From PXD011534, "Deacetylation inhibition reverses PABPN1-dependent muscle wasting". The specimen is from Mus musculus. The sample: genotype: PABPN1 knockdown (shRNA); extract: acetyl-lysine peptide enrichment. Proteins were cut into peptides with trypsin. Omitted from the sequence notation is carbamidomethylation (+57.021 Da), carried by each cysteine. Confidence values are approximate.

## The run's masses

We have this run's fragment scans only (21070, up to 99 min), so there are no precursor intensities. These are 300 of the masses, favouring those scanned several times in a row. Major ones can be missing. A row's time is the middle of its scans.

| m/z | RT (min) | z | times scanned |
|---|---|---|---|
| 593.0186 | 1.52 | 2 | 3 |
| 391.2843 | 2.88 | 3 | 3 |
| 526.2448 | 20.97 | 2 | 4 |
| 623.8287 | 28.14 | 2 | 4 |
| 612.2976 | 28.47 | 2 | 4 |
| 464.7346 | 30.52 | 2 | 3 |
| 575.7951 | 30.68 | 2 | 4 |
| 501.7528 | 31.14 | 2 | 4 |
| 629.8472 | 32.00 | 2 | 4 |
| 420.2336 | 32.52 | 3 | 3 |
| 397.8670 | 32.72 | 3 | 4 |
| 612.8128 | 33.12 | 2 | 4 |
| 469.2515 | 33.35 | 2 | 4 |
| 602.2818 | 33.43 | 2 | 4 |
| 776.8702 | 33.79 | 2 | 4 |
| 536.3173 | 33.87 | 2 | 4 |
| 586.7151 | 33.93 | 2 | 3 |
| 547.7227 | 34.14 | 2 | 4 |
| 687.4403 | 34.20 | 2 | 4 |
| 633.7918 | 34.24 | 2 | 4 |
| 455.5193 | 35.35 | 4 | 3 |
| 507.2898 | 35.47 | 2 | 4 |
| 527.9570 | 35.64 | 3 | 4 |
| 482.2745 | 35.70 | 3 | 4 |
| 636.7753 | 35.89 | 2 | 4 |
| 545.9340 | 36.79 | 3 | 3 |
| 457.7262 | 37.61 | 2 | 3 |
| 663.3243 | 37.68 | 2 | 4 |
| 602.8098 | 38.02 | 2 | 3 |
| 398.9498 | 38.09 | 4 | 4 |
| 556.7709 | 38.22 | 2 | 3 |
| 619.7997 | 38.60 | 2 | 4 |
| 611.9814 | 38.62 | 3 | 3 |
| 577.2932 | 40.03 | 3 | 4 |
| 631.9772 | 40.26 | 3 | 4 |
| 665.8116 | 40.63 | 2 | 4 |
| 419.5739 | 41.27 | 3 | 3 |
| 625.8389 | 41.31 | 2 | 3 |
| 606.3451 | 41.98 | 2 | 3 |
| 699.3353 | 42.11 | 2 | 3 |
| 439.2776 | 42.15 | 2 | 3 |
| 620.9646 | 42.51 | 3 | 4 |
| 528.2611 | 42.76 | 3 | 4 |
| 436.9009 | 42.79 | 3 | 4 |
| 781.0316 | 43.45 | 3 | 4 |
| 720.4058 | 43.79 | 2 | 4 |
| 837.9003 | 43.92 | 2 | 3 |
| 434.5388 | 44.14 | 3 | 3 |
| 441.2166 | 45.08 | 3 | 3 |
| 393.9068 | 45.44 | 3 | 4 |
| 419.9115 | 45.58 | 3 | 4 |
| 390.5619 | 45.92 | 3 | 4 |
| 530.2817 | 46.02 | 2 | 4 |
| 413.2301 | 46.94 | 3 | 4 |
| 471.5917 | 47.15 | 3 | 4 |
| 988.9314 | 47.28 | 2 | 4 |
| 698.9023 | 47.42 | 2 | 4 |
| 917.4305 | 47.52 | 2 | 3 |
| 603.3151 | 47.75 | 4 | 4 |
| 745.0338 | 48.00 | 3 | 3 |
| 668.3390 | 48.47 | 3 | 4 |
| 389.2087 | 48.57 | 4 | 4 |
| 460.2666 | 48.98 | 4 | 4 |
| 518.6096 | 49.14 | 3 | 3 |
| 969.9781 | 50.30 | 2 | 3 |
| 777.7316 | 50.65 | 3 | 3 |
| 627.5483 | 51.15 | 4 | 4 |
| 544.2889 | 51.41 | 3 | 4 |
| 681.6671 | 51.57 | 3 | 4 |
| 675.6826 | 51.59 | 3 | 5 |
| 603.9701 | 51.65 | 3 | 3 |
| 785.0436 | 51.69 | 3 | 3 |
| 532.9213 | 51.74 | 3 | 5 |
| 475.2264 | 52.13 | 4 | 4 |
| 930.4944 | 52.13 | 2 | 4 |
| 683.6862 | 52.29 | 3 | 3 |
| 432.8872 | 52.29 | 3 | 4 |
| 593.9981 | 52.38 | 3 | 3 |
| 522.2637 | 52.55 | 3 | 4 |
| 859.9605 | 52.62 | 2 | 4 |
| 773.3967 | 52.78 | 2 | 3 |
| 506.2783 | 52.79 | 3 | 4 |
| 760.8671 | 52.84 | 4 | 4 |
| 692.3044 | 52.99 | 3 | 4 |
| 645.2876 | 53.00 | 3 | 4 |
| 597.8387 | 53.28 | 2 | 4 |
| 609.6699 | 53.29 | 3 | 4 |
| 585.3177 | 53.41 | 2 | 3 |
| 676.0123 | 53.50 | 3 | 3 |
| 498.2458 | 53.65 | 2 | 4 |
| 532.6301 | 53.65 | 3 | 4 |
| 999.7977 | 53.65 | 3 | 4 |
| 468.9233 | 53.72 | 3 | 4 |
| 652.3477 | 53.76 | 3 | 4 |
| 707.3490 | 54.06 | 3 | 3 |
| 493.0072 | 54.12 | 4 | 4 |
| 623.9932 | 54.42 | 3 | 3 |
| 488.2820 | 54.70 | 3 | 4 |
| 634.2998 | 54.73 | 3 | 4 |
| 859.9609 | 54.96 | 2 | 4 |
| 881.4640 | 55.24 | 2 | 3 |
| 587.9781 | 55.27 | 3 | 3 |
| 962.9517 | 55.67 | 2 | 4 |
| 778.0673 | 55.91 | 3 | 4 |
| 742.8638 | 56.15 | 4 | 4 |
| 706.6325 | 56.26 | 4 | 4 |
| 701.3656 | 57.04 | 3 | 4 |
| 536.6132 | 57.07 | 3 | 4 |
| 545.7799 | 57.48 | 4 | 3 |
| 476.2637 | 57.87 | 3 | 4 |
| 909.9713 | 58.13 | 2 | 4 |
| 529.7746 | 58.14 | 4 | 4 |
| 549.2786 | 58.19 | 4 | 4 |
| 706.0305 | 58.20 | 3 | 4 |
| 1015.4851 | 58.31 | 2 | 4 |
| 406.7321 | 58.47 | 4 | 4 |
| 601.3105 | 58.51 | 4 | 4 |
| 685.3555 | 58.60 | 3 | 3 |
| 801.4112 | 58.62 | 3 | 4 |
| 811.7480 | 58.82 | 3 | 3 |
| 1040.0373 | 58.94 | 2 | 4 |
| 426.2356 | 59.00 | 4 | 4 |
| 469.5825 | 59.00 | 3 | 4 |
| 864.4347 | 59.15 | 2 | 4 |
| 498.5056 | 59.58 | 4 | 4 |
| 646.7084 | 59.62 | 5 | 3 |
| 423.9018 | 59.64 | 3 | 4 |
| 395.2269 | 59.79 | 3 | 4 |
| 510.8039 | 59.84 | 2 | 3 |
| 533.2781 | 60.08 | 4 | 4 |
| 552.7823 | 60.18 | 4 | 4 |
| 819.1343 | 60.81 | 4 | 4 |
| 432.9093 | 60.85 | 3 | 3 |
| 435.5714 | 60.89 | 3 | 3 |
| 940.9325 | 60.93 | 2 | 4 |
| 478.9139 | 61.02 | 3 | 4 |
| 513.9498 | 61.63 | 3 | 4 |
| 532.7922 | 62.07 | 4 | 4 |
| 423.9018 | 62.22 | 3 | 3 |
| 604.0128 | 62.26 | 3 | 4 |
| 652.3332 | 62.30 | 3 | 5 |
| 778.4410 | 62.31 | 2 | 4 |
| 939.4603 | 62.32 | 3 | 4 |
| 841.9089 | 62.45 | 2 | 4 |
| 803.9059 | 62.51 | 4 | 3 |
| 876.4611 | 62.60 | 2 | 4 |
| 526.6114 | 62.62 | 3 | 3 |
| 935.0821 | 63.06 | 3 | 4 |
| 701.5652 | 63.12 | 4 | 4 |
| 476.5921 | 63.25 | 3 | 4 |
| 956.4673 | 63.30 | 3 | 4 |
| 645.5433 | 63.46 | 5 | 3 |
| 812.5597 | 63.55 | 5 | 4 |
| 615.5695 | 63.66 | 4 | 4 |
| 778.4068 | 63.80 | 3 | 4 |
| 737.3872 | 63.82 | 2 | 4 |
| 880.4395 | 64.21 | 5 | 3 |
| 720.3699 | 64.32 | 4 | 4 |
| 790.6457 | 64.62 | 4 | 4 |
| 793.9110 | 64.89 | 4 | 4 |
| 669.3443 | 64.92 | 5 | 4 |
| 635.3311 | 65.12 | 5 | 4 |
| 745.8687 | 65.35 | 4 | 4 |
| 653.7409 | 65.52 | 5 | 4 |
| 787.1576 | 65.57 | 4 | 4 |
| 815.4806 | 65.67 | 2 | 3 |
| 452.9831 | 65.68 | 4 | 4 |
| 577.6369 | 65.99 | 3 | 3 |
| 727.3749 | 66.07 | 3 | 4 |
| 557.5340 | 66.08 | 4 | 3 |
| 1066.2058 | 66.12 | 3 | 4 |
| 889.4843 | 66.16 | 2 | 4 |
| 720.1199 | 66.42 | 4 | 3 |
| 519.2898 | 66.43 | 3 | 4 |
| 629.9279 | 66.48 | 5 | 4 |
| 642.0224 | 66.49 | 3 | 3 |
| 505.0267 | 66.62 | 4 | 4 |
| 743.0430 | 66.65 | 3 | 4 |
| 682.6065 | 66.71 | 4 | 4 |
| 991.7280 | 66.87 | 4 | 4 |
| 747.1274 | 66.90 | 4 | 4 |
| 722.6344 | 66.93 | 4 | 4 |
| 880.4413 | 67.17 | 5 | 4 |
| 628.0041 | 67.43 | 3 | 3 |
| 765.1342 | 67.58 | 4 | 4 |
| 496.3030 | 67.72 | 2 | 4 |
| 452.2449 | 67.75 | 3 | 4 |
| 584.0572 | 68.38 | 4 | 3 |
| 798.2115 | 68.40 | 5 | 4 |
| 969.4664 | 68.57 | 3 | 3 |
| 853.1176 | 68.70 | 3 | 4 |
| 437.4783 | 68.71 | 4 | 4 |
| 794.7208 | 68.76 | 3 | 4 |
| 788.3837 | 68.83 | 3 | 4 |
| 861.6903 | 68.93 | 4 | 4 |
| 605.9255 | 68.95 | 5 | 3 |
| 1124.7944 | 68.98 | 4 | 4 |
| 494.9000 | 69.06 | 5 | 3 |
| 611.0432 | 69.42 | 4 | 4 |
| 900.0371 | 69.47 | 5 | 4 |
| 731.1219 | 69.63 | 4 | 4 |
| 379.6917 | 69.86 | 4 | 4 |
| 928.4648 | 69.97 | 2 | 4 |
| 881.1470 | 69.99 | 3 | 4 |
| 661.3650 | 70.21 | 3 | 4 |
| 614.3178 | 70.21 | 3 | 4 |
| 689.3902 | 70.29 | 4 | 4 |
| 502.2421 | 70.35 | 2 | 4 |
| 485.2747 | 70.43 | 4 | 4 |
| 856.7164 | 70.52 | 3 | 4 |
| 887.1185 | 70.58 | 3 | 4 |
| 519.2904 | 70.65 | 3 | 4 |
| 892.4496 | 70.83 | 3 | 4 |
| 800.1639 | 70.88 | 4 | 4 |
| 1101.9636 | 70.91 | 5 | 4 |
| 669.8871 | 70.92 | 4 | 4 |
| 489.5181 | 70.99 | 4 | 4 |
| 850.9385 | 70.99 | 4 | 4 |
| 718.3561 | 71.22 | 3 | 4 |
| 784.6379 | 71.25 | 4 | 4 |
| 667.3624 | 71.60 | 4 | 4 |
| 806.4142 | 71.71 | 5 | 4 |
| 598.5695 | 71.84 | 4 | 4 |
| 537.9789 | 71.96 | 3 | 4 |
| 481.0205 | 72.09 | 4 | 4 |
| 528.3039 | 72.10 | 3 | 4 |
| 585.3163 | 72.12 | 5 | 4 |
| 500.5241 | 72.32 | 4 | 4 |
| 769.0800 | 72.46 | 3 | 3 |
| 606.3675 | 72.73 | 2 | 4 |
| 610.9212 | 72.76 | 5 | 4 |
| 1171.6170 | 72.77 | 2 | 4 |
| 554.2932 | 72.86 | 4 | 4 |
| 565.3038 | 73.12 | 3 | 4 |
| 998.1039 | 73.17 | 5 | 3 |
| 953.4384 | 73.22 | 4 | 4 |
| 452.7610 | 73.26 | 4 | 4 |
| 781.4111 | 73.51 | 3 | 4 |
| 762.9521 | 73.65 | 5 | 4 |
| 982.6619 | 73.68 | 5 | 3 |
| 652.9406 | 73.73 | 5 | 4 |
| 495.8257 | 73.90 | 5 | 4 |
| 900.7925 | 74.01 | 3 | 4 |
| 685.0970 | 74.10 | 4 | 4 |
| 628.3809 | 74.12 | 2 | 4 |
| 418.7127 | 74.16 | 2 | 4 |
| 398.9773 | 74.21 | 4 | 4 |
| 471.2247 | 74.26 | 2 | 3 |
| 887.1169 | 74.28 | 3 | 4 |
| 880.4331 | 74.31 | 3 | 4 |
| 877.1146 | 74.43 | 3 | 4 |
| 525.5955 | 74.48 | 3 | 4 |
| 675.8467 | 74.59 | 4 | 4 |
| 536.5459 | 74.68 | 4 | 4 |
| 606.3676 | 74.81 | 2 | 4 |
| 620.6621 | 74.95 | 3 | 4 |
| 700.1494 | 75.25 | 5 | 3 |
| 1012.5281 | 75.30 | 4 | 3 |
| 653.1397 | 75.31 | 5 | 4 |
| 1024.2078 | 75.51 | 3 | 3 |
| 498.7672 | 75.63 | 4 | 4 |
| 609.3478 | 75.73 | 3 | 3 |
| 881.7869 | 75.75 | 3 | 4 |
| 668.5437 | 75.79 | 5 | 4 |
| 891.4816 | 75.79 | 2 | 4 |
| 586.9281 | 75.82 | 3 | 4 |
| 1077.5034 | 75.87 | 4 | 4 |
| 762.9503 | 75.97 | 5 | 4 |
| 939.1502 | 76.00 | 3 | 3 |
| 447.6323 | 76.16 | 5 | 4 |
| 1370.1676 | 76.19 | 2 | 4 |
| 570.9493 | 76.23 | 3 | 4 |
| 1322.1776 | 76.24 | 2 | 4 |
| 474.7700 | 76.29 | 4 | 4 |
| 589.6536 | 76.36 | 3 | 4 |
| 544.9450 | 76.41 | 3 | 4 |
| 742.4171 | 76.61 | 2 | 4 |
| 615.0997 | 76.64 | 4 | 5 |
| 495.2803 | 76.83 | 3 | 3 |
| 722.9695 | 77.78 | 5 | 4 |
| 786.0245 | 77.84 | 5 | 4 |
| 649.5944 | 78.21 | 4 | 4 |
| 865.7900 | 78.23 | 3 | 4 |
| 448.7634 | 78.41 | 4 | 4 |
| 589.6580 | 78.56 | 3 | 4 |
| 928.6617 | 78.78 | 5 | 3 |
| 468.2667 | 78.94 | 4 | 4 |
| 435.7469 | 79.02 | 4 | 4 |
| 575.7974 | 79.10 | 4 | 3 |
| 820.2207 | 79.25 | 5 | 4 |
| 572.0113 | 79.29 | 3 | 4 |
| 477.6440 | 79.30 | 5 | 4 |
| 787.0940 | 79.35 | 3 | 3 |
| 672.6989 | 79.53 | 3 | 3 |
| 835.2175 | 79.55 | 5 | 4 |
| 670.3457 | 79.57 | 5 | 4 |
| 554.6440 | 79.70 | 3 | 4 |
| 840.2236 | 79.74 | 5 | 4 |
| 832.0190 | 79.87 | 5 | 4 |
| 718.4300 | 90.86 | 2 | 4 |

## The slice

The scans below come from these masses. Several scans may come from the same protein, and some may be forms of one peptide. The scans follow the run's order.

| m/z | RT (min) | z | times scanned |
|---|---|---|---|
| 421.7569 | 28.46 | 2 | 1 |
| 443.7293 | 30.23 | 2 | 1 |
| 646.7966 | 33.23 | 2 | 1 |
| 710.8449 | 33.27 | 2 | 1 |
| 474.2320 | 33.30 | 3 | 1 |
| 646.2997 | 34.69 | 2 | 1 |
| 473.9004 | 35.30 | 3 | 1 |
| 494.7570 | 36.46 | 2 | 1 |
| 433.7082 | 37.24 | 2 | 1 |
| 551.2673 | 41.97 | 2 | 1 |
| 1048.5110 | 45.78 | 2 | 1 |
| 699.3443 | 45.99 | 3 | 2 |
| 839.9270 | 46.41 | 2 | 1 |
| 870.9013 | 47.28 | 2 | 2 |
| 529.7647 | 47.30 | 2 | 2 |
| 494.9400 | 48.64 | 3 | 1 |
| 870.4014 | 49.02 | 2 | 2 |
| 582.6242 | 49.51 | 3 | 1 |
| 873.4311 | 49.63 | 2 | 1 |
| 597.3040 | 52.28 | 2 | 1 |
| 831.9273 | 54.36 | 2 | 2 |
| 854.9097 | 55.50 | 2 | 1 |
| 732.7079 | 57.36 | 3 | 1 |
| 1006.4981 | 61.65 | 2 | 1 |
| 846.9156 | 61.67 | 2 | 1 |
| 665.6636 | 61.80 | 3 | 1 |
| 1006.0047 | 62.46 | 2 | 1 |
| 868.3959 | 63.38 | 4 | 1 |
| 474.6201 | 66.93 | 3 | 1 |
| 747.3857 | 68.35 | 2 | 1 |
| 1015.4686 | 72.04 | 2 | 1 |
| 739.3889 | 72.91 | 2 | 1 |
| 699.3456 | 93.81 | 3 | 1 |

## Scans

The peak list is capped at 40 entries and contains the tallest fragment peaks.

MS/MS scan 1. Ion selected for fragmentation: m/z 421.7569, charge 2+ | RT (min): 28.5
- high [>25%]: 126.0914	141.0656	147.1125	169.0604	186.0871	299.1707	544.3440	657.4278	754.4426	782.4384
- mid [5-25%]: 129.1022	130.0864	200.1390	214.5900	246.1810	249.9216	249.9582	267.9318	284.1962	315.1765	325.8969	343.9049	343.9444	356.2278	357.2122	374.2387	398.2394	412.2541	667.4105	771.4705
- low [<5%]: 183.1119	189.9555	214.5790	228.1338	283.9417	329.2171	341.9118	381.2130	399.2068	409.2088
Match: ANLK(+42.01)QVK (confidence 99%)
Labelled peaks: 147.1125 -> y1 | 246.1810 -> y2 | 374.2387 -> y3 | 544.3440 -> y4 | 657.4278 -> y5 | 329.2171 -> y5^2 | 771.4705 -> y6 | 186.0871 -> b2 | 299.1707 -> b3 | 129.1022 -> y1-18 | 130.0864 -> y1-17 | 356.2278 -> y3-18 | 357.2122 -> y3-17 | 754.4426 -> y6-17 | 169.0604 -> b2-17 | 200.1390 -> internal NL-28 | 228.1338 -> internal NL | 284.1962 -> internal LK(+42.01) | 398.2394 -> internal NLK(+42.01) | 412.2541 -> internal LK(+42.01)Q | 126.0914 -> Imm-K(ac)-17

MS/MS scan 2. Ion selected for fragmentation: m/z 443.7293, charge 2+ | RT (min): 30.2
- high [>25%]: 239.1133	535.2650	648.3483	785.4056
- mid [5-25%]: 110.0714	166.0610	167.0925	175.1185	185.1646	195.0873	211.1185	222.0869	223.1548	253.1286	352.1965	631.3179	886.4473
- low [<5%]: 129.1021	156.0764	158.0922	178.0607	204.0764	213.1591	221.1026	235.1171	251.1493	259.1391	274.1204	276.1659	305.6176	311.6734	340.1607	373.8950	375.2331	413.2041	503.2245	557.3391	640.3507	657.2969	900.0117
Match: THICVTR (confidence 99%)
Labelled peaks: 175.1185 -> y1 | 276.1659 -> y2 | 375.2331 -> y3 | 535.2650 -> y4 | 648.3483 -> y5 | 785.4056 -> y6 | 239.1133 -> b2 | 352.1965 -> b3 | 158.0922 -> y1-17 | 259.1391 -> y2-17 | 631.3179 -> y5-17 | 221.1026 -> b2-18 | 211.1185 -> a2 | 223.1548 -> internal HI-28 | 251.1493 -> internal HI | 274.1204 -> internal IC | 110.0714 -> Imm-H

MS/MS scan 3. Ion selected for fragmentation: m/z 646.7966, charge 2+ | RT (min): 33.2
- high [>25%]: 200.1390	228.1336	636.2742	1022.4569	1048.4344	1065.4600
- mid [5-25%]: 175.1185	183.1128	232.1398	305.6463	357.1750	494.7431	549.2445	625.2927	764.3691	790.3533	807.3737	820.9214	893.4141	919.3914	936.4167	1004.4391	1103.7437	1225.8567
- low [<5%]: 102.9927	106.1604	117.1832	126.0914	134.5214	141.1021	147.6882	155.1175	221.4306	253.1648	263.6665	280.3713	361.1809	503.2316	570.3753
Match: NIEEK(+43.01)SGMEGR (confidence 90%)
Labelled peaks: 175.1185 -> y1 | 232.1398 -> y2 | 361.1809 -> y3 | 549.2445 -> y5 | 636.2742 -> y6 | 807.3737 -> y7 | 936.4167 -> y8 | 1065.4600 -> y9 | 228.1336 -> b2 | 357.1750 -> b3 | 790.3533 -> y7-17 | 919.3914 -> y8-17 | 1048.4344 -> y9-17 | 200.1390 -> a2

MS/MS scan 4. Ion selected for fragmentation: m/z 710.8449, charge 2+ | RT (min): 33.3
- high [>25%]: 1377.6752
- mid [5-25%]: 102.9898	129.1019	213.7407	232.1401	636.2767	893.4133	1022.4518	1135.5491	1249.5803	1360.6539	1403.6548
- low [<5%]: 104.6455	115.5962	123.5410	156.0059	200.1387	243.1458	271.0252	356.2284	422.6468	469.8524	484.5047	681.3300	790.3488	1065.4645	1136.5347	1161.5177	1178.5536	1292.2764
Match: K(+42.01)NIEEKSGMEGR as its M+1 isotope (confidence 90%)
Labelled peaks: 232.1401 -> y2 | 636.2767 -> y6 | 893.4133 -> y8 | 1022.4518 -> y9 | 1135.5491 -> y10 | 1249.5803 -> y11

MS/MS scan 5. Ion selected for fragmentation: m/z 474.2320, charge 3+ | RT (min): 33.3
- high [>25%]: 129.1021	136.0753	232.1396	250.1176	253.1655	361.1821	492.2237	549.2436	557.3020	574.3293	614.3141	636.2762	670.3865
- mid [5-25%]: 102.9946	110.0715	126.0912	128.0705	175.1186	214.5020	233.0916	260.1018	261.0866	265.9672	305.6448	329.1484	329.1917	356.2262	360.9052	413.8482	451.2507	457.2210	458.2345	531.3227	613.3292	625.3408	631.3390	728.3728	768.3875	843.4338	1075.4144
Match: KNIEEK(+42.01)SGMEGR as its M+1 isotope (confidence 99%)
Labelled peaks: 175.1186 -> y1 | 232.1396 -> y2 | 361.1821 -> y3 | 492.2237 -> y4 | 549.2436 -> y5 | 636.2762 -> y6 | 356.2262 -> b3 | 614.3141 -> b5 | 126.0912 -> Imm-K(ac)-17

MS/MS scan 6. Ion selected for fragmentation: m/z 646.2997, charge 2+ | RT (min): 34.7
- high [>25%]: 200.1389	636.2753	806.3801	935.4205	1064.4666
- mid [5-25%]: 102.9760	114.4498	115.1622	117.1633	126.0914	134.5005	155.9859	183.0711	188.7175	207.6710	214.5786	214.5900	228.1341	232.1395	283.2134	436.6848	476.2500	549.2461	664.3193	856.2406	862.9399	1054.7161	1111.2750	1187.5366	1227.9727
Relative to scan 3, this peptide measures about 0.99 Da lighter. Shared peaks include scan 3's b2, y2, y5 and y6. Shifted by that mass: scan 3's y7 to 806.3801, y8 to 935.4205, y9 to 1064.4666.
Match: NIEEK(+42.01)SGMEGR (confidence 99%)
Labelled peaks: 232.1395 -> y2 | 549.2461 -> y5 | 636.2753 -> y6 | 806.3801 -> y7 | 935.4205 -> y8 | 1064.4666 -> y9 | 228.1341 -> b2 | 200.1389 -> a2 | 126.0914 -> Imm-K(ac)-17

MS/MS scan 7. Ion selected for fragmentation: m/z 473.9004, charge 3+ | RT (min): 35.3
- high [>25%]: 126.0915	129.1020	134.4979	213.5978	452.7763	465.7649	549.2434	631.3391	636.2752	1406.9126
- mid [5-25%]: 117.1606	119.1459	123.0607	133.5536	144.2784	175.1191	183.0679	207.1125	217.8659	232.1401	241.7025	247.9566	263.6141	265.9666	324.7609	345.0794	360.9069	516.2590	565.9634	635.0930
Compared with scan 6, this peptide measures about 128.09 Da heavier. Shared peaks include scan 6's y2, y5 and y6.
Match: KNIEEK(+42.01)SGMEGR (confidence 90%)
Labelled peaks: 175.1191 -> y1 | 232.1401 -> y2 | 549.2434 -> y5 | 636.2752 -> y6 | 126.0915 -> Imm-K(ac)-17

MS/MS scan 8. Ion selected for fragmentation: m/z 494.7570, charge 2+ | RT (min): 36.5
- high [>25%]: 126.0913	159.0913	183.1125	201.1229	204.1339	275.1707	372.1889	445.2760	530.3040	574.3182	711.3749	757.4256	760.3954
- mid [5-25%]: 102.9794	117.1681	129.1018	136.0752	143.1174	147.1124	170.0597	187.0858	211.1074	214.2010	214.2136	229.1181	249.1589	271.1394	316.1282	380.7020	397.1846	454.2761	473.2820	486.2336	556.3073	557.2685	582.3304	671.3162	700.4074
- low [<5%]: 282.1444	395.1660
Match: EVWEK(+42.01)AGK (confidence 99%)
Labelled peaks: 147.1124 -> y1 | 204.1339 -> y2 | 275.1707 -> y3 | 445.2760 -> y4 | 574.3182 -> y5 | 760.3954 -> y6 | 380.7020 -> y6^2 | 229.1181 -> b2 | 129.1018 -> y1-18 | 556.3073 -> y5-18 | 372.1889 -> y6-17^2 | 211.1074 -> b2-18 | 397.1846 -> b3-18 | 201.1229 -> a2 | 316.1282 -> internal WE | 486.2336 -> internal WEK(+42.01) | 557.2685 -> internal WEK(+42.01)A | 126.0913 -> Imm-K(ac)-17 | 143.1174 -> Imm-K(ac) | 159.0913 -> Imm-W
Likely interfering peptide: LYEQHLGK/2 at m/z 494.27, with 454.2761 -> y4 | 582.3304 -> y5 | 671.3162 -> b5 | 711.3749 -> y6

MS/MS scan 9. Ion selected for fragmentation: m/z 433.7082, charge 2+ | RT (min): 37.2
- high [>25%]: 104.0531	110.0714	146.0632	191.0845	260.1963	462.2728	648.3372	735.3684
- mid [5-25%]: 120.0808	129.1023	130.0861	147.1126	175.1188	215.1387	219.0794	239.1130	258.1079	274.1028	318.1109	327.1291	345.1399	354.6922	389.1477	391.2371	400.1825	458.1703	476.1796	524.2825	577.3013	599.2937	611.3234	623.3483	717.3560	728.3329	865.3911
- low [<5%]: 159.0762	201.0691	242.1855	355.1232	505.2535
Match: MSADAMLK (confidence 99%)
Labelled peaks: 147.1126 -> y1 | 260.1963 -> y2 | 391.2371 -> y3 | 462.2728 -> y4 | 577.3013 -> y5 | 648.3372 -> y6 | 735.3684 -> y7 | 219.0794 -> b2 | 476.1796 -> b5 | 129.1023 -> y1-18 | 130.0861 -> y1-17 | 242.1855 -> y2-18 | 717.3560 -> y7-18 | 201.0691 -> b2-18 | 458.1703 -> b5-18 | 191.0845 -> a2 | 159.0762 -> internal SA | 258.1079 -> internal ADA | 274.1028 -> internal SAD | 318.1109 -> internal DAM | 345.1399 -> internal SADA | 389.1477 -> internal ADAM | 104.0531 -> Imm-M

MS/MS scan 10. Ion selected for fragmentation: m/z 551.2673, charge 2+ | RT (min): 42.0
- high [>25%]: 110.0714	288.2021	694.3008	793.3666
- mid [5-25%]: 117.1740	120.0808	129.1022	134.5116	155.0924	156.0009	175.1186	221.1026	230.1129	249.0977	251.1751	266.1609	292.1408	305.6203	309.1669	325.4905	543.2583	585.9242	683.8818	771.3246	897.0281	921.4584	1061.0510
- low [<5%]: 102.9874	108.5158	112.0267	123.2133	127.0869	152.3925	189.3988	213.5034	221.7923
Match: HK(+42.01)VCMDLR as its M+1 isotope (confidence 95%)
Labelled peaks: 175.1186 -> y1 | 288.2021 -> y2 | 694.3008 -> y5 | 793.3666 -> y6 | 110.0714 -> Imm-H

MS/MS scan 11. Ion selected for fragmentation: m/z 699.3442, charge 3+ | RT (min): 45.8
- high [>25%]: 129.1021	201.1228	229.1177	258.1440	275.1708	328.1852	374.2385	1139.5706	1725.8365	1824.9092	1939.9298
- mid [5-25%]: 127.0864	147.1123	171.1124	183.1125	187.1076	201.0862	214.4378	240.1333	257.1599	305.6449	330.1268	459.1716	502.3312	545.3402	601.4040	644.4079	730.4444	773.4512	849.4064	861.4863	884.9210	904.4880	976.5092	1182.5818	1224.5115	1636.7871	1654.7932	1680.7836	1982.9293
Match: IDVAEEEK(+43.01)YDMEVKVQK (confidence 80%) / none of these (confidence 20%)
Labelled peaks: 147.1123 -> y1 | 275.1708 -> y2 | 374.2385 -> y3 | 502.3312 -> y4 | 601.4040 -> y5 | 730.4444 -> y6 | 861.4863 -> y7 | 976.5092 -> y8 | 1139.5706 -> y9 | 849.4064 -> y13^2 | 884.9210 -> y14^2 | 1982.9293 -> y16 | 229.1177 -> b2 | 328.1852 -> b3 | 129.1021 -> y1-18 | 257.1599 -> y2-18 | 258.1440 -> y2-17 | 1680.7836 -> y13-17 | 201.1228 -> a2 | 171.1124 -> internal VA | 201.0862 -> internal AE | 330.1268 -> internal AEE | 459.1716 -> internal AEEE

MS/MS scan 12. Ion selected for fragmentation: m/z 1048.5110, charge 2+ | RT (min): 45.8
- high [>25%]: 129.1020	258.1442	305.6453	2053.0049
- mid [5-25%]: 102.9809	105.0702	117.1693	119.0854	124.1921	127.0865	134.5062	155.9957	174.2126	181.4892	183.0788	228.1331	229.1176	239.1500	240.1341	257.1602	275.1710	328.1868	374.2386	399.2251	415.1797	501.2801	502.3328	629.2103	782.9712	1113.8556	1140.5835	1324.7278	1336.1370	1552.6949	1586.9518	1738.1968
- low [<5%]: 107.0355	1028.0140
Match: IDVAEEEK(+42.01)YDMEVKVQK as its M+1 isotope (confidence 85%) / IDVAEEEKYDMEVK(+42.01)VQK as its M+1 isotope (confidence 5%)
Too few site-determining ions to place the modification firmly.
Labelled peaks (top candidate): 275.1710 -> y2 | 374.2386 -> y3 | 502.3328 -> y4 | 229.1176 -> b2 | 328.1868 -> b3 | 399.2251 -> b4 | 129.1020 -> y1-18 | 257.1602 -> y2-18 | 258.1442 -> y2-17

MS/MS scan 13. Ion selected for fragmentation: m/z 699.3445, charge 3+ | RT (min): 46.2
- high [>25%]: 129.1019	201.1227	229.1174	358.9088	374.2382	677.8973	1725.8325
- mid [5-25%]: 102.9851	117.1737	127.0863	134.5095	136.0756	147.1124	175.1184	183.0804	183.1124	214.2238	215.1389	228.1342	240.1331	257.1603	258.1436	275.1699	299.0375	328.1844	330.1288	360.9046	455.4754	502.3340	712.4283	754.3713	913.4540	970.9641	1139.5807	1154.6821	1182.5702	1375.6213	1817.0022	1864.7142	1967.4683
Match: IDVAEEEK(+42.01)YDMEVKVQK as its M+1 isotope (confidence 90%)
Labelled peaks: 147.1124 -> y1 | 275.1699 -> y2 | 374.2382 -> y3 | 502.3340 -> y4 | 1139.5807 -> y9 | 229.1174 -> b2 | 328.1844 -> b3 | 129.1019 -> y1-18 | 257.1603 -> y2-18 | 258.1436 -> y2-17 | 712.4283 -> y6-18 | 201.1227 -> a2 | 330.1288 -> internal AEE | 136.0756 -> Imm-Y

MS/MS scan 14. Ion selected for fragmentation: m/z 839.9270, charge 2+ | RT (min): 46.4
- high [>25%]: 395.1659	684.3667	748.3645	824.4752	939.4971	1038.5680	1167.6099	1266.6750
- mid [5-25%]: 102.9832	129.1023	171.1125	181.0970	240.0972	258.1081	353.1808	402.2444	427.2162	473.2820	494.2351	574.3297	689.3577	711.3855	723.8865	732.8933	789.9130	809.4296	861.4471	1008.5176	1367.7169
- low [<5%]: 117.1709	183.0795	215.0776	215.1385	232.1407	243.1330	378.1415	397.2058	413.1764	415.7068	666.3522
Match: EQIEK(+42.01)FIPQM(+15.99)TAGK as its M+1 isotope (confidence 70%) / EQIEK(+42.01)FIP(+15.99)QMTAGK as its M+1 isotope (confidence 10%) / none of these (confidence 20%)
Too few site-determining ions to place the modification firmly.
Labelled peaks (top candidate): 748.3645 -> y7 | 861.4471 -> y8 | 1008.5176 -> y9 | 258.1081 -> b2 | 129.1023 -> y1-18 | 684.3667 -> y7-64 | 240.0972 -> b2-18 | 353.1808 -> b3-18

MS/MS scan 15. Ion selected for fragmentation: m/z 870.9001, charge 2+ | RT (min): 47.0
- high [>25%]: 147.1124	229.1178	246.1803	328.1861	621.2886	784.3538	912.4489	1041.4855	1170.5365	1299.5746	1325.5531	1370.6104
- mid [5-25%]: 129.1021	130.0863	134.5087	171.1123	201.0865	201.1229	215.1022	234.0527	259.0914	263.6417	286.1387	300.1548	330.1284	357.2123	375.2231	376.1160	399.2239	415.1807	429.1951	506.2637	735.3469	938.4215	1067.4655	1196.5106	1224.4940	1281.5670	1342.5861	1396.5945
Match: (+42.01)-IDVAEEEKYDMEVK as its M+1 isotope (confidence 85%) / IDVAEEEK(+42.01)YDMEVK as its M+1 isotope (confidence 15%)
Too few site-determining ions to place the modification firmly.
Labelled peaks (top candidate): 147.1124 -> y1 | 246.1803 -> y2 | 375.2231 -> y3 | 506.2637 -> y4 | 621.2886 -> y5 | 784.3538 -> y6 | 912.4489 -> y7 | 1041.4855 -> y8 | 1170.5365 -> y9 | 1299.5746 -> y10 | 1370.6104 -> y11 | 735.3469 -> y12^2 | 129.1021 -> y1-18 | 130.0863 -> y1-17 | 357.2123 -> y3-18 | 1281.5670 -> y10-18 | 171.1123 -> internal VA | 201.0865 -> internal AE | 201.1229 -> internal EV-28 | 215.1022 -> internal DV | 229.1178 -> internal EV | 259.0914 -> internal EE | 286.1387 -> internal DVA | 300.1548 -> internal VAE | 330.1284 -> internal AEE | 376.1160 -> internal DME | 415.1807 -> internal DVAE | 429.1951 -> internal VAEE

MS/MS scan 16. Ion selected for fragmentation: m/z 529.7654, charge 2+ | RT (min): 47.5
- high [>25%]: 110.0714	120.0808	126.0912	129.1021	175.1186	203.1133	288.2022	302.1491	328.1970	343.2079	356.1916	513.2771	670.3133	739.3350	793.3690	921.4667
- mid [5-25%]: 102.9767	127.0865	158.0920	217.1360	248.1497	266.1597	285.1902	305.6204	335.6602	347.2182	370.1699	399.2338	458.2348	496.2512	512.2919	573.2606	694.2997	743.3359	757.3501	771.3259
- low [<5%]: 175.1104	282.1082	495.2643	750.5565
Match: HKVCMDLR (confidence 99%)
Labelled peaks: 175.1186 -> y1 | 288.2022 -> y2 | 694.2997 -> y5 | 793.3690 -> y6 | 921.4667 -> y7 | 266.1597 -> b2 | 771.3259 -> b6 | 158.0920 -> y1-17 | 248.1497 -> b2-18 | 347.2182 -> b3-18 | 743.3359 -> a6 | 110.0714 -> Imm-H

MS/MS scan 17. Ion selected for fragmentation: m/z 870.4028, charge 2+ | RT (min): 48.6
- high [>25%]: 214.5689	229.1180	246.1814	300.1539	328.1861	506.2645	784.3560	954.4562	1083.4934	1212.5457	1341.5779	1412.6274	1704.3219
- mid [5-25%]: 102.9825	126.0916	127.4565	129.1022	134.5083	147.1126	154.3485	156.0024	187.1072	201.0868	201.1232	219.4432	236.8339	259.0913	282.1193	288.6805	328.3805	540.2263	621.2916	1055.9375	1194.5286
Match: IDVAEEEK(+42.01)YDMEVK (confidence 99%)
Labelled peaks: 147.1126 -> y1 | 246.1814 -> y2 | 506.2645 -> y4 | 621.2916 -> y5 | 784.3560 -> y6 | 954.4562 -> y7 | 1083.4934 -> y8 | 1212.5457 -> y9 | 1341.5779 -> y10 | 1412.6274 -> y11 | 229.1180 -> b2 | 328.1861 -> b3 | 129.1022 -> y1-18 | 1194.5286 -> y9-18 | 201.1232 -> a2 | 201.0868 -> internal AE | 259.0913 -> internal EE | 300.1539 -> internal EK(+42.01) | 126.0916 -> Imm-K(ac)-17

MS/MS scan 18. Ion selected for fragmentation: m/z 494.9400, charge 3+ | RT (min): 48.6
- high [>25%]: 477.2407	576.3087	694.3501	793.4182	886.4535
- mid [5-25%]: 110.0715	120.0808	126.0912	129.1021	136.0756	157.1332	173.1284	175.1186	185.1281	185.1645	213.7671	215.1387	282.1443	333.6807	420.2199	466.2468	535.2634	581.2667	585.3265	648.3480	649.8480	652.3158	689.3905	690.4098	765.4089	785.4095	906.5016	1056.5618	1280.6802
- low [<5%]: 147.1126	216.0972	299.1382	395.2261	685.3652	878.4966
Against scan 2, the neutral mass is about 596.35 Da heavier. The peaks in common include scan 2's y1, y4, y5 and y6.
Match: LAELK(+42.01)THICVTR (confidence 99%)
Labelled peaks: 175.1186 -> y1 | 535.2634 -> y4 | 648.3480 -> y5 | 785.4095 -> y6 | 886.4535 -> y7 | 1056.5618 -> y8 | 585.3265 -> y9^2 | 649.8480 -> y10^2 | 685.3652 -> y11^2 | 185.1281 -> b2 | 1280.6802 -> y10-18 | 157.1332 -> a2 | 110.0715 -> Imm-H | 126.0912 -> Imm-K(ac)-17
Likely interfering peptide: SQIHDIVLVGGSTR/3 at m/z 494.61, with 216.0972 -> b2 | 420.2199 -> y4 | 477.2407 -> y5 | 576.3087 -> y6 | 581.2667 -> b5 | 689.3905 -> y7 | 694.3501 -> b6 | 793.4182 -> b7 | 906.5016 -> b8

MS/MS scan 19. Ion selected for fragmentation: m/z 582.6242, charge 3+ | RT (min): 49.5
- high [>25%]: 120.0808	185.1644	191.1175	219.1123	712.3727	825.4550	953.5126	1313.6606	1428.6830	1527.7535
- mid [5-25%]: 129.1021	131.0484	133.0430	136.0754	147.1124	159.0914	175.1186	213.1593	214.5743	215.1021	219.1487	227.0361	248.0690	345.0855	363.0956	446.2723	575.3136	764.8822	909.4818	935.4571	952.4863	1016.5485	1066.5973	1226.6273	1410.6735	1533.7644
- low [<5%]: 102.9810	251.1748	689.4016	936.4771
Match: AFVDSCLQLHETK(+42.01)R (confidence 99%)
Labelled peaks: 175.1186 -> y1 | 446.2723 -> y3 | 575.3136 -> y4 | 712.3727 -> y5 | 825.4550 -> y6 | 953.5126 -> y7 | 1066.5973 -> y8 | 1226.6273 -> y9 | 1313.6606 -> y10 | 1428.6830 -> y11 | 1527.7535 -> y12 | 219.1123 -> b2 | 1410.6735 -> y11-18 | 191.1175 -> a2 | 215.1021 -> internal VD | 248.0690 -> internal SC | 345.0855 -> internal DSC-18 | 363.0956 -> internal DSC | 120.0808 -> Imm-F | 133.0430 -> Imm-C(cam)

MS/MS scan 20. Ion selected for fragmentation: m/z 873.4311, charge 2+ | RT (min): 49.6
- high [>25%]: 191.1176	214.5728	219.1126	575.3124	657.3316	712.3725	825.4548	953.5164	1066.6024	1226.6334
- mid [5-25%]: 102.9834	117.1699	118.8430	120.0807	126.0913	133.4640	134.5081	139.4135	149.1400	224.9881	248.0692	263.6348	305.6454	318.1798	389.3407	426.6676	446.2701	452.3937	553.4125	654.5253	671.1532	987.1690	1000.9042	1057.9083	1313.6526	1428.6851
Same neutral mass as scan 19, in a different charge state and at about the same time. The peaks in common include that scan's y4, y5, y6, y7, y8, y9, y10 and y11.
Match: AFVDSCLQLHETK(+42.01)R (confidence 99%)
Labelled peaks: 446.2701 -> y3 | 575.3124 -> y4 | 712.3725 -> y5 | 825.4548 -> y6 | 953.5164 -> y7 | 1066.6024 -> y8 | 1226.6334 -> y9 | 1313.6526 -> y10 | 657.3316 -> y10^2 | 1428.6851 -> y11 | 219.1126 -> b2 | 318.1798 -> b3 | 191.1176 -> a2 | 248.0692 -> internal SC | 120.0807 -> Imm-F | 126.0913 -> Imm-K(ac)-17

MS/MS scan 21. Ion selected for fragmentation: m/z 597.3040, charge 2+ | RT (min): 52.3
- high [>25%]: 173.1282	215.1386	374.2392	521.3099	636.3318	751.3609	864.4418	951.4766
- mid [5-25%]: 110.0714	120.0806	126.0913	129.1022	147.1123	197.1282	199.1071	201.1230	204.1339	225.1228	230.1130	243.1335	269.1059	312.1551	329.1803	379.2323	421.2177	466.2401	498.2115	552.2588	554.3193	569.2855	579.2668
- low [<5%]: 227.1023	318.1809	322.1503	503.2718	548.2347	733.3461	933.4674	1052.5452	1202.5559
Match: ELSLDDFK(+42.01)GK (confidence 99%)
Labelled peaks: 147.1123 -> y1 | 204.1339 -> y2 | 374.2392 -> y3 | 521.3099 -> y4 | 636.3318 -> y5 | 751.3609 -> y6 | 864.4418 -> y7 | 951.4766 -> y8 | 243.1335 -> b2 | 129.1022 -> y1-18 | 733.3461 -> y6-18 | 933.4674 -> y8-18 | 225.1228 -> b2-18 | 312.1551 -> b3-18 | 215.1386 -> a2 | 173.1282 -> internal LS-28 | 201.1230 -> internal LS | 318.1809 -> internal FK(+42.01) | 548.2347 -> internal DDFK(+42.01) | 120.0806 -> Imm-F | 126.0913 -> Imm-K(ac)-17

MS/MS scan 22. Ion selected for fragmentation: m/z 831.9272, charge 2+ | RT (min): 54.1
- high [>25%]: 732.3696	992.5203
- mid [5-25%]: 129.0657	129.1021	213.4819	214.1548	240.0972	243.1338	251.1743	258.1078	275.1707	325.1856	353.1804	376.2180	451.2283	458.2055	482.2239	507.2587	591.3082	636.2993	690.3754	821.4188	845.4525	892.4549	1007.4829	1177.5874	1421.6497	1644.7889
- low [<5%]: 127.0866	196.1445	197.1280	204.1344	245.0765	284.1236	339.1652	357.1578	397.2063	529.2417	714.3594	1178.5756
Match: EQIEK(+42.01)FIPQMTAGK as its M+1 isotope (confidence 99%)
Labelled peaks: 204.1344 -> y2 | 275.1707 -> y3 | 376.2180 -> y4 | 507.2587 -> y5 | 732.3696 -> y7 | 845.4525 -> y8 | 992.5203 -> y9 | 258.1078 -> b2 | 129.1021 -> y1-18 | 714.3594 -> y7-18 | 240.0972 -> b2-18 | 353.1804 -> b3-18 | 482.2239 -> b4-18 | 129.0657 -> internal AG | 243.1338 -> internal IE | 357.1578 -> internal PQM | 458.2055 -> internal PQMT | 529.2417 -> internal PQMTA

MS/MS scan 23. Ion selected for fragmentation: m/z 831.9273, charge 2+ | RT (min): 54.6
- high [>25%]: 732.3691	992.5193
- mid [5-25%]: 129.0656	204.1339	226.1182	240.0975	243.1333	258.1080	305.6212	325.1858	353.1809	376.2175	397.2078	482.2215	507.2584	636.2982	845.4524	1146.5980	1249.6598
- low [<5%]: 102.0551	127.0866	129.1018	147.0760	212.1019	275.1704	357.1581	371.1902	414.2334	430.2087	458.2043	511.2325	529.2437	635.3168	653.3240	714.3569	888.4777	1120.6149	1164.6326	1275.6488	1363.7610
Match: EQIEK(+42.01)FIPQMTAGK as its M+1 isotope (confidence 99%)
Labelled peaks: 204.1339 -> y2 | 275.1704 -> y3 | 376.2175 -> y4 | 507.2584 -> y5 | 635.3168 -> y6 | 732.3691 -> y7 | 845.4524 -> y8 | 992.5193 -> y9 | 258.1080 -> b2 | 371.1902 -> b3 | 129.1018 -> y1-18 | 714.3569 -> y7-18 | 240.0975 -> b2-18 | 353.1809 -> b3-18 | 482.2215 -> b4-18 | 102.0551 -> a1 | 129.0656 -> internal AG | 226.1182 -> internal PQ | 243.1333 -> internal IE | 357.1581 -> internal PQM | 458.2043 -> internal PQMT | 529.2437 -> internal PQMTA

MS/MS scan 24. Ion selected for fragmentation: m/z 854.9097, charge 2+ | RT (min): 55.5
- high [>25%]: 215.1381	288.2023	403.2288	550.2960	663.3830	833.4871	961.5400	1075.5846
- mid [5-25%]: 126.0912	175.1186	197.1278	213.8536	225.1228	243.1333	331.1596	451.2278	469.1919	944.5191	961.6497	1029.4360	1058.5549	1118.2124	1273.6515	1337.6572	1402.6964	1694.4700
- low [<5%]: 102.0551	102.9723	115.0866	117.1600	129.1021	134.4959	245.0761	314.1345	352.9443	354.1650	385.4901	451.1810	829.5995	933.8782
Match: ELEDM(+15.99)NQK(+42.01)LFDLR (confidence 99%)
Labelled peaks: 175.1186 -> y1 | 288.2023 -> y2 | 403.2288 -> y3 | 550.2960 -> y4 | 663.3830 -> y5 | 833.4871 -> y6 | 961.5400 -> y7 | 1075.5846 -> y8 | 1337.6572 -> y10 | 243.1333 -> b2 | 944.5191 -> y7-17 | 1058.5549 -> y8-17 | 1273.6515 -> y10-64 | 1402.6964 -> y11-64 | 225.1228 -> b2-18 | 354.1650 -> b3-18 | 469.1919 -> b4-18 | 102.0551 -> a1 | 215.1381 -> a2 | 245.0761 -> internal ED | 126.0912 -> Imm-K(ac)-17

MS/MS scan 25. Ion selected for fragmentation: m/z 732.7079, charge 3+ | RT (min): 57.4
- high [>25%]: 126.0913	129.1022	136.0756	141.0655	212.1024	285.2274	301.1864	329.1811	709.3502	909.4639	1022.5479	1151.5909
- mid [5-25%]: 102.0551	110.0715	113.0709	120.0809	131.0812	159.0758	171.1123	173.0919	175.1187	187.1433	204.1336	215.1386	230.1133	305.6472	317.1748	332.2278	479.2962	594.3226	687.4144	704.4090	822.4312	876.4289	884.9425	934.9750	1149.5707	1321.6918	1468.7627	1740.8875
Match: GTAVVNGEFK(+42.01)ELSLDDFKGK (confidence 99%)
Labelled peaks: 204.1336 -> y2 | 332.2278 -> y3 | 479.2962 -> y4 | 594.3226 -> y5 | 709.3502 -> y6 | 822.4312 -> y7 | 909.4639 -> y8 | 1022.5479 -> y9 | 1151.5909 -> y10 | 1321.6918 -> y11 | 1468.7627 -> y12 | 884.9425 -> y15^2 | 159.0758 -> b2 | 230.1133 -> b3 | 329.1811 -> b4 | 129.1022 -> y1-18 | 876.4289 -> y15-17^2 | 141.0655 -> b2-18 | 212.1024 -> b3-18 | 131.0812 -> a2 | 301.1864 -> a4 | 171.1123 -> internal AV | 173.0919 -> internal TA | 102.0551 -> Imm-E | 120.0809 -> Imm-F | 126.0913 -> Imm-K(ac)-17

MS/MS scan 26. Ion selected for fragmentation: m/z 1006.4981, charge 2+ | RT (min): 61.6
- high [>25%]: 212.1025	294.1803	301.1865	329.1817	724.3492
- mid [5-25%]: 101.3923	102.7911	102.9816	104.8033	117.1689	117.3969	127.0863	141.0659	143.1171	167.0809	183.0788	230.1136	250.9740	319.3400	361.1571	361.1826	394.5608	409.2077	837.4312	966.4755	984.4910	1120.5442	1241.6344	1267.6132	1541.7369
Match: GTAVVN(+0.98)GEFK(+42.01)ELSLDDFK (confidence 65%) / GTAVVNGEFK(+42.01)ELSLDDFK as its M+1 isotope (confidence 25%)
The extra dalton could be deamidation or an isotope peak.
Labelled peaks (top candidate): 294.1803 -> y2 | 409.2077 -> y3 | 724.3492 -> y6 | 837.4312 -> y7 | 966.4755 -> y8 | 230.1136 -> b3 | 329.1817 -> b4 | 141.0659 -> b2-18 | 212.1025 -> b3-18 | 301.1865 -> a4 | 143.1171 -> Imm-K(ac)

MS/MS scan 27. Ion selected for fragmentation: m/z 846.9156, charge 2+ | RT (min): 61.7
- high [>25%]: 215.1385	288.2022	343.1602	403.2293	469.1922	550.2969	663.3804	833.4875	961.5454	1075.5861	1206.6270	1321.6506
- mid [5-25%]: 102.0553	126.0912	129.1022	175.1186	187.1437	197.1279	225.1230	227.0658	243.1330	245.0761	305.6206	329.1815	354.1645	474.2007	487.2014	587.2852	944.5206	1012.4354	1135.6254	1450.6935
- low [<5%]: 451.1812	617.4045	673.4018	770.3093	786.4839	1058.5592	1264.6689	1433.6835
Compared with scan 24, the neutral mass is about 15.99 Da lighter. The peaks in common include that scan's y1, y2, y3, y4, y5, y6, y7 and y8. Moved by the same mass: that scan's y10 to 1321.6506.
Match: ELEDMNQK(+42.01)LFDLR (confidence 99%)
Labelled peaks: 175.1186 -> y1 | 288.2022 -> y2 | 403.2293 -> y3 | 550.2969 -> y4 | 663.3804 -> y5 | 833.4875 -> y6 | 961.5454 -> y7 | 1075.5861 -> y8 | 1206.6270 -> y9 | 1321.6506 -> y10 | 1450.6935 -> y11 | 243.1330 -> b2 | 487.2014 -> b4 | 944.5206 -> y7-17 | 1058.5592 -> y8-17 | 225.1230 -> b2-18 | 354.1645 -> b3-18 | 469.1922 -> b4-18 | 1012.4354 -> b8-18 | 102.0553 -> a1 | 215.1385 -> a2 | 227.0658 -> internal ED-18 | 245.0761 -> internal ED | 126.0912 -> Imm-K(ac)-17

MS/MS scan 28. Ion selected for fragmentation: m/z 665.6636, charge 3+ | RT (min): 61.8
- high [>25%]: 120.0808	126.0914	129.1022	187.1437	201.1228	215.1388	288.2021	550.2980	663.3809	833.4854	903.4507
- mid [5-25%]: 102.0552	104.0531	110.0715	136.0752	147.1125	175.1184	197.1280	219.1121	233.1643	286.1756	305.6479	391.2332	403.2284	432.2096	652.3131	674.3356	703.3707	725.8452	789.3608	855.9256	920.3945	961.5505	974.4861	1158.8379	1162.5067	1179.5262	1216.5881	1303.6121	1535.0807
Against scan 27, this peptide measures about 302.15 Da heavier. Shared peaks include that scan's y1, y2, y3, y4, y5, y6 and y7. Moved by the same mass: scan 27's b4 to 789.3608 (b7 here).
Match: SSKELEDMNQK(+42.01)LFDLR (confidence 99%)
Labelled peaks: 175.1184 -> y1 | 288.2021 -> y2 | 403.2284 -> y3 | 550.2980 -> y4 | 663.3809 -> y5 | 833.4854 -> y6 | 961.5505 -> y7 | 725.8452 -> y11^2 | 432.2096 -> b4 | 674.3356 -> b6 | 789.3608 -> b7 | 920.3945 -> b8 | 1162.5067 -> b10 | 102.0552 -> Imm-E | 104.0531 -> Imm-M | 120.0808 -> Imm-F | 126.0914 -> Imm-K(ac)-17

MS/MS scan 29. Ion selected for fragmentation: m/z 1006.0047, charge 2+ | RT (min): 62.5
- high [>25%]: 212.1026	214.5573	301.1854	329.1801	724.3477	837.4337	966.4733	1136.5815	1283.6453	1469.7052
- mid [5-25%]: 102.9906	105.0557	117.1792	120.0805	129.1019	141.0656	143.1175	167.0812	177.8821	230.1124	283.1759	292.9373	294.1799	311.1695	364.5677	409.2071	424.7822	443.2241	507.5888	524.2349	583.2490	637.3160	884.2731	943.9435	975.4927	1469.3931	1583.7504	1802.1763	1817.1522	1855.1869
Compared with scan 25, this peptide measures about 185.11 Da lighter. The peaks in common include scan 25's b3 and b4. Moved by the same mass: scan 25's y5 to 409.2071 (y3 here), y6 to 524.2349 (y4 here), y7 to 637.3160 (y5 here), y8 to 724.3477 (y6 here), y9 to 837.4337 (y7 here).
Match: GTAVVNGEFK(+42.01)ELSLDDFK (confidence 99%)
Labelled peaks: 294.1799 -> y2 | 409.2071 -> y3 | 524.2349 -> y4 | 637.3160 -> y5 | 724.3477 -> y6 | 837.4337 -> y7 | 966.4733 -> y8 | 1136.5815 -> y9 | 1283.6453 -> y10 | 1469.7052 -> y12 | 1583.7504 -> y13 | 230.1124 -> b3 | 329.1801 -> b4 | 129.1019 -> y1-18 | 141.0656 -> b2-18 | 212.1026 -> b3-18 | 311.1695 -> b4-18 | 301.1854 -> a4 | 120.0805 -> Imm-F | 143.1175 -> Imm-K(ac)

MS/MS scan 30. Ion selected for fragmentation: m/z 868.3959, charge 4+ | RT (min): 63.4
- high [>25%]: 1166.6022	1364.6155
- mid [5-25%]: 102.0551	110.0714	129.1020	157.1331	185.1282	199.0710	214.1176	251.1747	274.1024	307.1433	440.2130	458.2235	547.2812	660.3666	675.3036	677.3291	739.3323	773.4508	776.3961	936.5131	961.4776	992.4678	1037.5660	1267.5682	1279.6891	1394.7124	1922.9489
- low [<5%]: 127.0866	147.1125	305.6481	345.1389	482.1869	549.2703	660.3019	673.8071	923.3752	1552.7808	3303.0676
Match: ESEK(+42.01)ENYLSEHCPPLHIPGSMSEVQELCK as its M+1 isotope (confidence 75%) / ESEK(+42.01)EN(+0.98)YLSEHCPPLHIPGSMSEVQELCK (confidence 15%)
The extra dalton could be deamidation or an isotope peak.
Labelled peaks (top candidate): 147.1125 -> y1 | 307.1433 -> y2 | 549.2703 -> y4 | 677.3291 -> y5 | 776.3961 -> y6 | 992.4678 -> y8 | 1267.5682 -> y11 | 1364.6155 -> y12 | 961.4776 -> y17^2 | 129.1020 -> y1-18 | 660.3019 -> y5-17 | 673.8071 -> y12-18^2 | 199.0710 -> b2-18 | 102.0551 -> a1 | 110.0714 -> Imm-H

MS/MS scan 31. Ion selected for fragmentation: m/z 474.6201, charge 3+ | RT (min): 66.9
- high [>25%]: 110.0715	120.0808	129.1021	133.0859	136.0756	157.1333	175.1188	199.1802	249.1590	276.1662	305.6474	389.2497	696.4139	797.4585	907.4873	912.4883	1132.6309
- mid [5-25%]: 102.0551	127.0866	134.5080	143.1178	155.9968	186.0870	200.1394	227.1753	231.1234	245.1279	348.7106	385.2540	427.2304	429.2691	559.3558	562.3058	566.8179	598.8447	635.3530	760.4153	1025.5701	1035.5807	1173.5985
Match: ILGLLDTHLK(+42.01)TR (confidence 98%)
Labelled peaks: 175.1188 -> y1 | 276.1662 -> y2 | 559.3558 -> y4 | 696.4139 -> y5 | 348.7106 -> y5^2 | 797.4585 -> y6 | 912.4883 -> y7 | 1025.5701 -> y8 | 227.1753 -> b2 | 199.1802 -> a2 | 110.0715 -> Imm-H | 143.1178 -> Imm-K(ac)

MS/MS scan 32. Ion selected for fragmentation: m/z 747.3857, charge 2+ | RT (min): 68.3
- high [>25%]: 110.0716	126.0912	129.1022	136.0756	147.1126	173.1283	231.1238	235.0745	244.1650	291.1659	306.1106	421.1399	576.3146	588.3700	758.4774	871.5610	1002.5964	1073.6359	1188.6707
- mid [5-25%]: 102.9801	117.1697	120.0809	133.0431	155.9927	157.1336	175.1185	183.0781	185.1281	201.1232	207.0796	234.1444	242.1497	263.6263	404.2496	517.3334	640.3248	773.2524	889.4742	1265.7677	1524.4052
Match: M(+15.99)SADAMLK(+42.01)ALLGSK (confidence 99%)
Labelled peaks: 147.1126 -> y1 | 234.1444 -> y2 | 291.1659 -> y3 | 404.2496 -> y4 | 517.3334 -> y5 | 588.3700 -> y6 | 758.4774 -> y7 | 871.5610 -> y8 | 1002.5964 -> y9 | 1073.6359 -> y10 | 1188.6707 -> y11 | 235.0745 -> b2 | 306.1106 -> b3 | 421.1399 -> b4 | 129.1022 -> y1-18 | 207.0796 -> a2 | 157.1336 -> internal AL-28 | 185.1281 -> internal AL | 242.1497 -> internal K(+42.01)A | 126.0912 -> Imm-K(ac)-17

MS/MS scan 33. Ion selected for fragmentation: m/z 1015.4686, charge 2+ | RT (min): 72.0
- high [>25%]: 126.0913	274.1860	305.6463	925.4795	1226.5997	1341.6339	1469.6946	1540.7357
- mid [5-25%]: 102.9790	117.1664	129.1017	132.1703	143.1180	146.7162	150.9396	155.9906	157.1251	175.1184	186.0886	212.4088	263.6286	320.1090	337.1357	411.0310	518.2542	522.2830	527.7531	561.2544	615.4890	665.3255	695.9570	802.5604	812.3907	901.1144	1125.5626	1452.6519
Match: MGMK(+42.01)AQDTAELFFEDVR (confidence 99%)
Labelled peaks: 175.1184 -> y1 | 274.1860 -> y2 | 518.2542 -> y4 | 665.3255 -> y5 | 812.3907 -> y6 | 925.4795 -> y7 | 1125.5626 -> y9 | 1226.5997 -> y10 | 1341.6339 -> y11 | 1469.6946 -> y12 | 1540.7357 -> y13 | 320.1090 -> b3 | 561.2544 -> b5 | 1452.6519 -> y12-17 | 126.0913 -> Imm-K(ac)-17 | 143.1180 -> Imm-K(ac)

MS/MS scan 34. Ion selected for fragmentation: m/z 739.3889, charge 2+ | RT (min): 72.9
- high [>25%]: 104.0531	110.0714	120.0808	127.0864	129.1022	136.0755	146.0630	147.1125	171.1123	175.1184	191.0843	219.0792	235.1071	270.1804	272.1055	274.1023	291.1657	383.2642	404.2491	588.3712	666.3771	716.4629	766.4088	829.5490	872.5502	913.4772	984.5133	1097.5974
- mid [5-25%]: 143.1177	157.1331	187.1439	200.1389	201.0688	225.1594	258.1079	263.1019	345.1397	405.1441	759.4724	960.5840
Compared with scan 32, this peptide measures about 15.99 Da lighter. The peaks in common include scan 32's y1, y3, y4 and y6. Shifted by that mass: that scan's b2 to 219.0792, b4 to 405.1441.
Match: MSADAMLK(+42.01)ALLGSK (confidence 90%)
Labelled peaks: 147.1125 -> y1 | 291.1657 -> y3 | 404.2491 -> y4 | 588.3712 -> y6 | 219.0792 -> b2 | 405.1441 -> b4 | 129.1022 -> y1-18 | 201.0688 -> b2-18 | 272.1055 -> b3-18 | 191.0843 -> a2 | 258.1079 -> internal ADA | 274.1023 -> internal SAD | 345.1397 -> internal SADA | 104.0531 -> Imm-M | 143.1177 -> Imm-K(ac)

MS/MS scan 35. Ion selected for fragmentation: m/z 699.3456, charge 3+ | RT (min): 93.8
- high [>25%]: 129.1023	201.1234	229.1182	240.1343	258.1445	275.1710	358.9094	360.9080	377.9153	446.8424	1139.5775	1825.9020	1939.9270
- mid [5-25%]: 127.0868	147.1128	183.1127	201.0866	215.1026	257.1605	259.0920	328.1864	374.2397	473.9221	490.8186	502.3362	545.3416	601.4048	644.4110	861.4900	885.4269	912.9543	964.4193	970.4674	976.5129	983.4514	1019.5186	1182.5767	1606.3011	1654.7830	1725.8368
Match: IDVAEEEK(+42.01)YDMEVKVQK as its M+1 isotope (confidence 99%)
Labelled peaks: 147.1128 -> y1 | 275.1710 -> y2 | 374.2397 -> y3 | 502.3362 -> y4 | 601.4048 -> y5 | 861.4900 -> y7 | 976.5129 -> y8 | 1139.5775 -> y9 | 229.1182 -> b2 | 328.1864 -> b3 | 129.1023 -> y1-18 | 257.1605 -> y2-18 | 258.1445 -> y2-17 | 201.1234 -> a2

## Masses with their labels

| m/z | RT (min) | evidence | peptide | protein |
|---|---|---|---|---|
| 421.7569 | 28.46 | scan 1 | ANLK(+42.01)QVK | Tnni2 |
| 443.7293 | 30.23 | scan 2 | THICVTR | Acadl |
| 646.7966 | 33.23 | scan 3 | NIEEK(+43.01)SGMEGR | Tnni2 |
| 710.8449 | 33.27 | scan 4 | K(+42.01)NIEEKSGMEGR as its M+1 isotope | Tnni2 |
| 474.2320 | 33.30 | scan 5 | KNIEEK(+42.01)SGMEGR as its M+1 isotope | Tnni2 |
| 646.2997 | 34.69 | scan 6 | NIEEK(+42.01)SGMEGR | Tnni2 |
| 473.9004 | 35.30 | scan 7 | KNIEEK(+42.01)SGMEGR | Tnni2 |
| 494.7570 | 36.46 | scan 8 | EVWEK(+42.01)AGK | Acadl |
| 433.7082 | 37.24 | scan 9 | MSADAMLK | Tnni2 |
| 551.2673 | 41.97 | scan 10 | HK(+42.01)VCMDLR as its M+1 isotope | Tnni2 |
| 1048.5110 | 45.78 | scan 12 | IDVAEEEK(+42.01)YDMEVKVQK as its M+1 isotope (site uncertain) | Tnni2 |
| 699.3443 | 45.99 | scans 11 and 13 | IDVAEEEK(+42.01)YDMEVKVQK as its M+1 isotope | Tnni2 |
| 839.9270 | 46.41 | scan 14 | EQIEK(+42.01)FIPQM(+15.99)TAGK as its M+1 isotope (uncertain) | Acadl, if the peptide is right |
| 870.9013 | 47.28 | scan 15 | (+42.01)-IDVAEEEKYDMEVK as its M+1 isotope (site uncertain) | Tnni2 |
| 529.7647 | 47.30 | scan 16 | HKVCMDLR | Tnni2 |
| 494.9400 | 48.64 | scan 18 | LAELK(+42.01)THICVTR | Acadl |
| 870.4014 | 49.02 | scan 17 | IDVAEEEK(+42.01)YDMEVK | Tnni2 |
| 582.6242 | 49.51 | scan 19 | AFVDSCLQLHETK(+42.01)R | Acadl |
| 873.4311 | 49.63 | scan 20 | AFVDSCLQLHETK(+42.01)R | Acadl |
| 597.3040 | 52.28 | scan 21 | ELSLDDFK(+42.01)GK | Prdx3 |
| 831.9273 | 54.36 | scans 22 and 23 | EQIEK(+42.01)FIPQMTAGK as its M+1 isotope | Acadl |
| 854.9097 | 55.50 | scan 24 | ELEDM(+15.99)NQK(+42.01)LFDLR | Tnni2 |
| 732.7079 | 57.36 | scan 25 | GTAVVNGEFK(+42.01)ELSLDDFKGK | Prdx3 |
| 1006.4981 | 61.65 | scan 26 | GTAVVN(+0.98)GEFK(+42.01)ELSLDDFK (uncertain) | Prdx3 |
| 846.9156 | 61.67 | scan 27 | ELEDMNQK(+42.01)LFDLR | Tnni2 |
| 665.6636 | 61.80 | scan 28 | SSKELEDMNQK(+42.01)LFDLR | Tnni2 |
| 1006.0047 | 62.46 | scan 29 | GTAVVNGEFK(+42.01)ELSLDDFK | Prdx3 |
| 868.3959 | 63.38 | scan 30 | ESEK(+42.01)ENYLSEHCPPLHIPGSMSEVQELCK as its M+1 isotope (uncertain) | Tnni2 |
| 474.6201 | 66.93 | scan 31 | ILGLLDTHLK(+42.01)TR | Eef1g |
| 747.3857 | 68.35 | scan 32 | M(+15.99)SADAMLK(+42.01)ALLGSK | Tnni2 |
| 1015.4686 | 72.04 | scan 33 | MGMK(+42.01)AQDTAELFFEDVR | Acadl |
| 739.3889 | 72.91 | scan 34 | MSADAMLK(+42.01)ALLGSK | Tnni2 |
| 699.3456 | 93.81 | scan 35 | IDVAEEEK(+42.01)YDMEVKVQK as its M+1 isotope | Tnni2 |

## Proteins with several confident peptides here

- Scans 1, 3, 4, 5, 6, 7, 9, 10, 12, 13, 15, 16, 17, 24, 27, 28, 30, 32, 34 and 35: 11 peptides of Troponin I, fast skeletal muscle (Tnni2, P13412). These scans cover residues 38-66, 72-104, 117-145 and 163-174 of its 182 residues. Scan 11 may belong here too.
- Scans 2, 8, 18, 19, 20, 22, 23 and 33: 6 peptides of Long-chain specific acyl-CoA dehydrogenase, mitochondrial (Acadl, P51174). These scans cover residues 88-95, 152-165, 251-267 and 334-359 of its 430 residues. Scan 14 may belong here too.
- Scans 21, 25, 26 and 29: 3 peptides of Thioredoxin-dependent peroxide reductase, mitochondrial (Prdx3, P20108). These scans cover residues 75-94 of its 257 residues.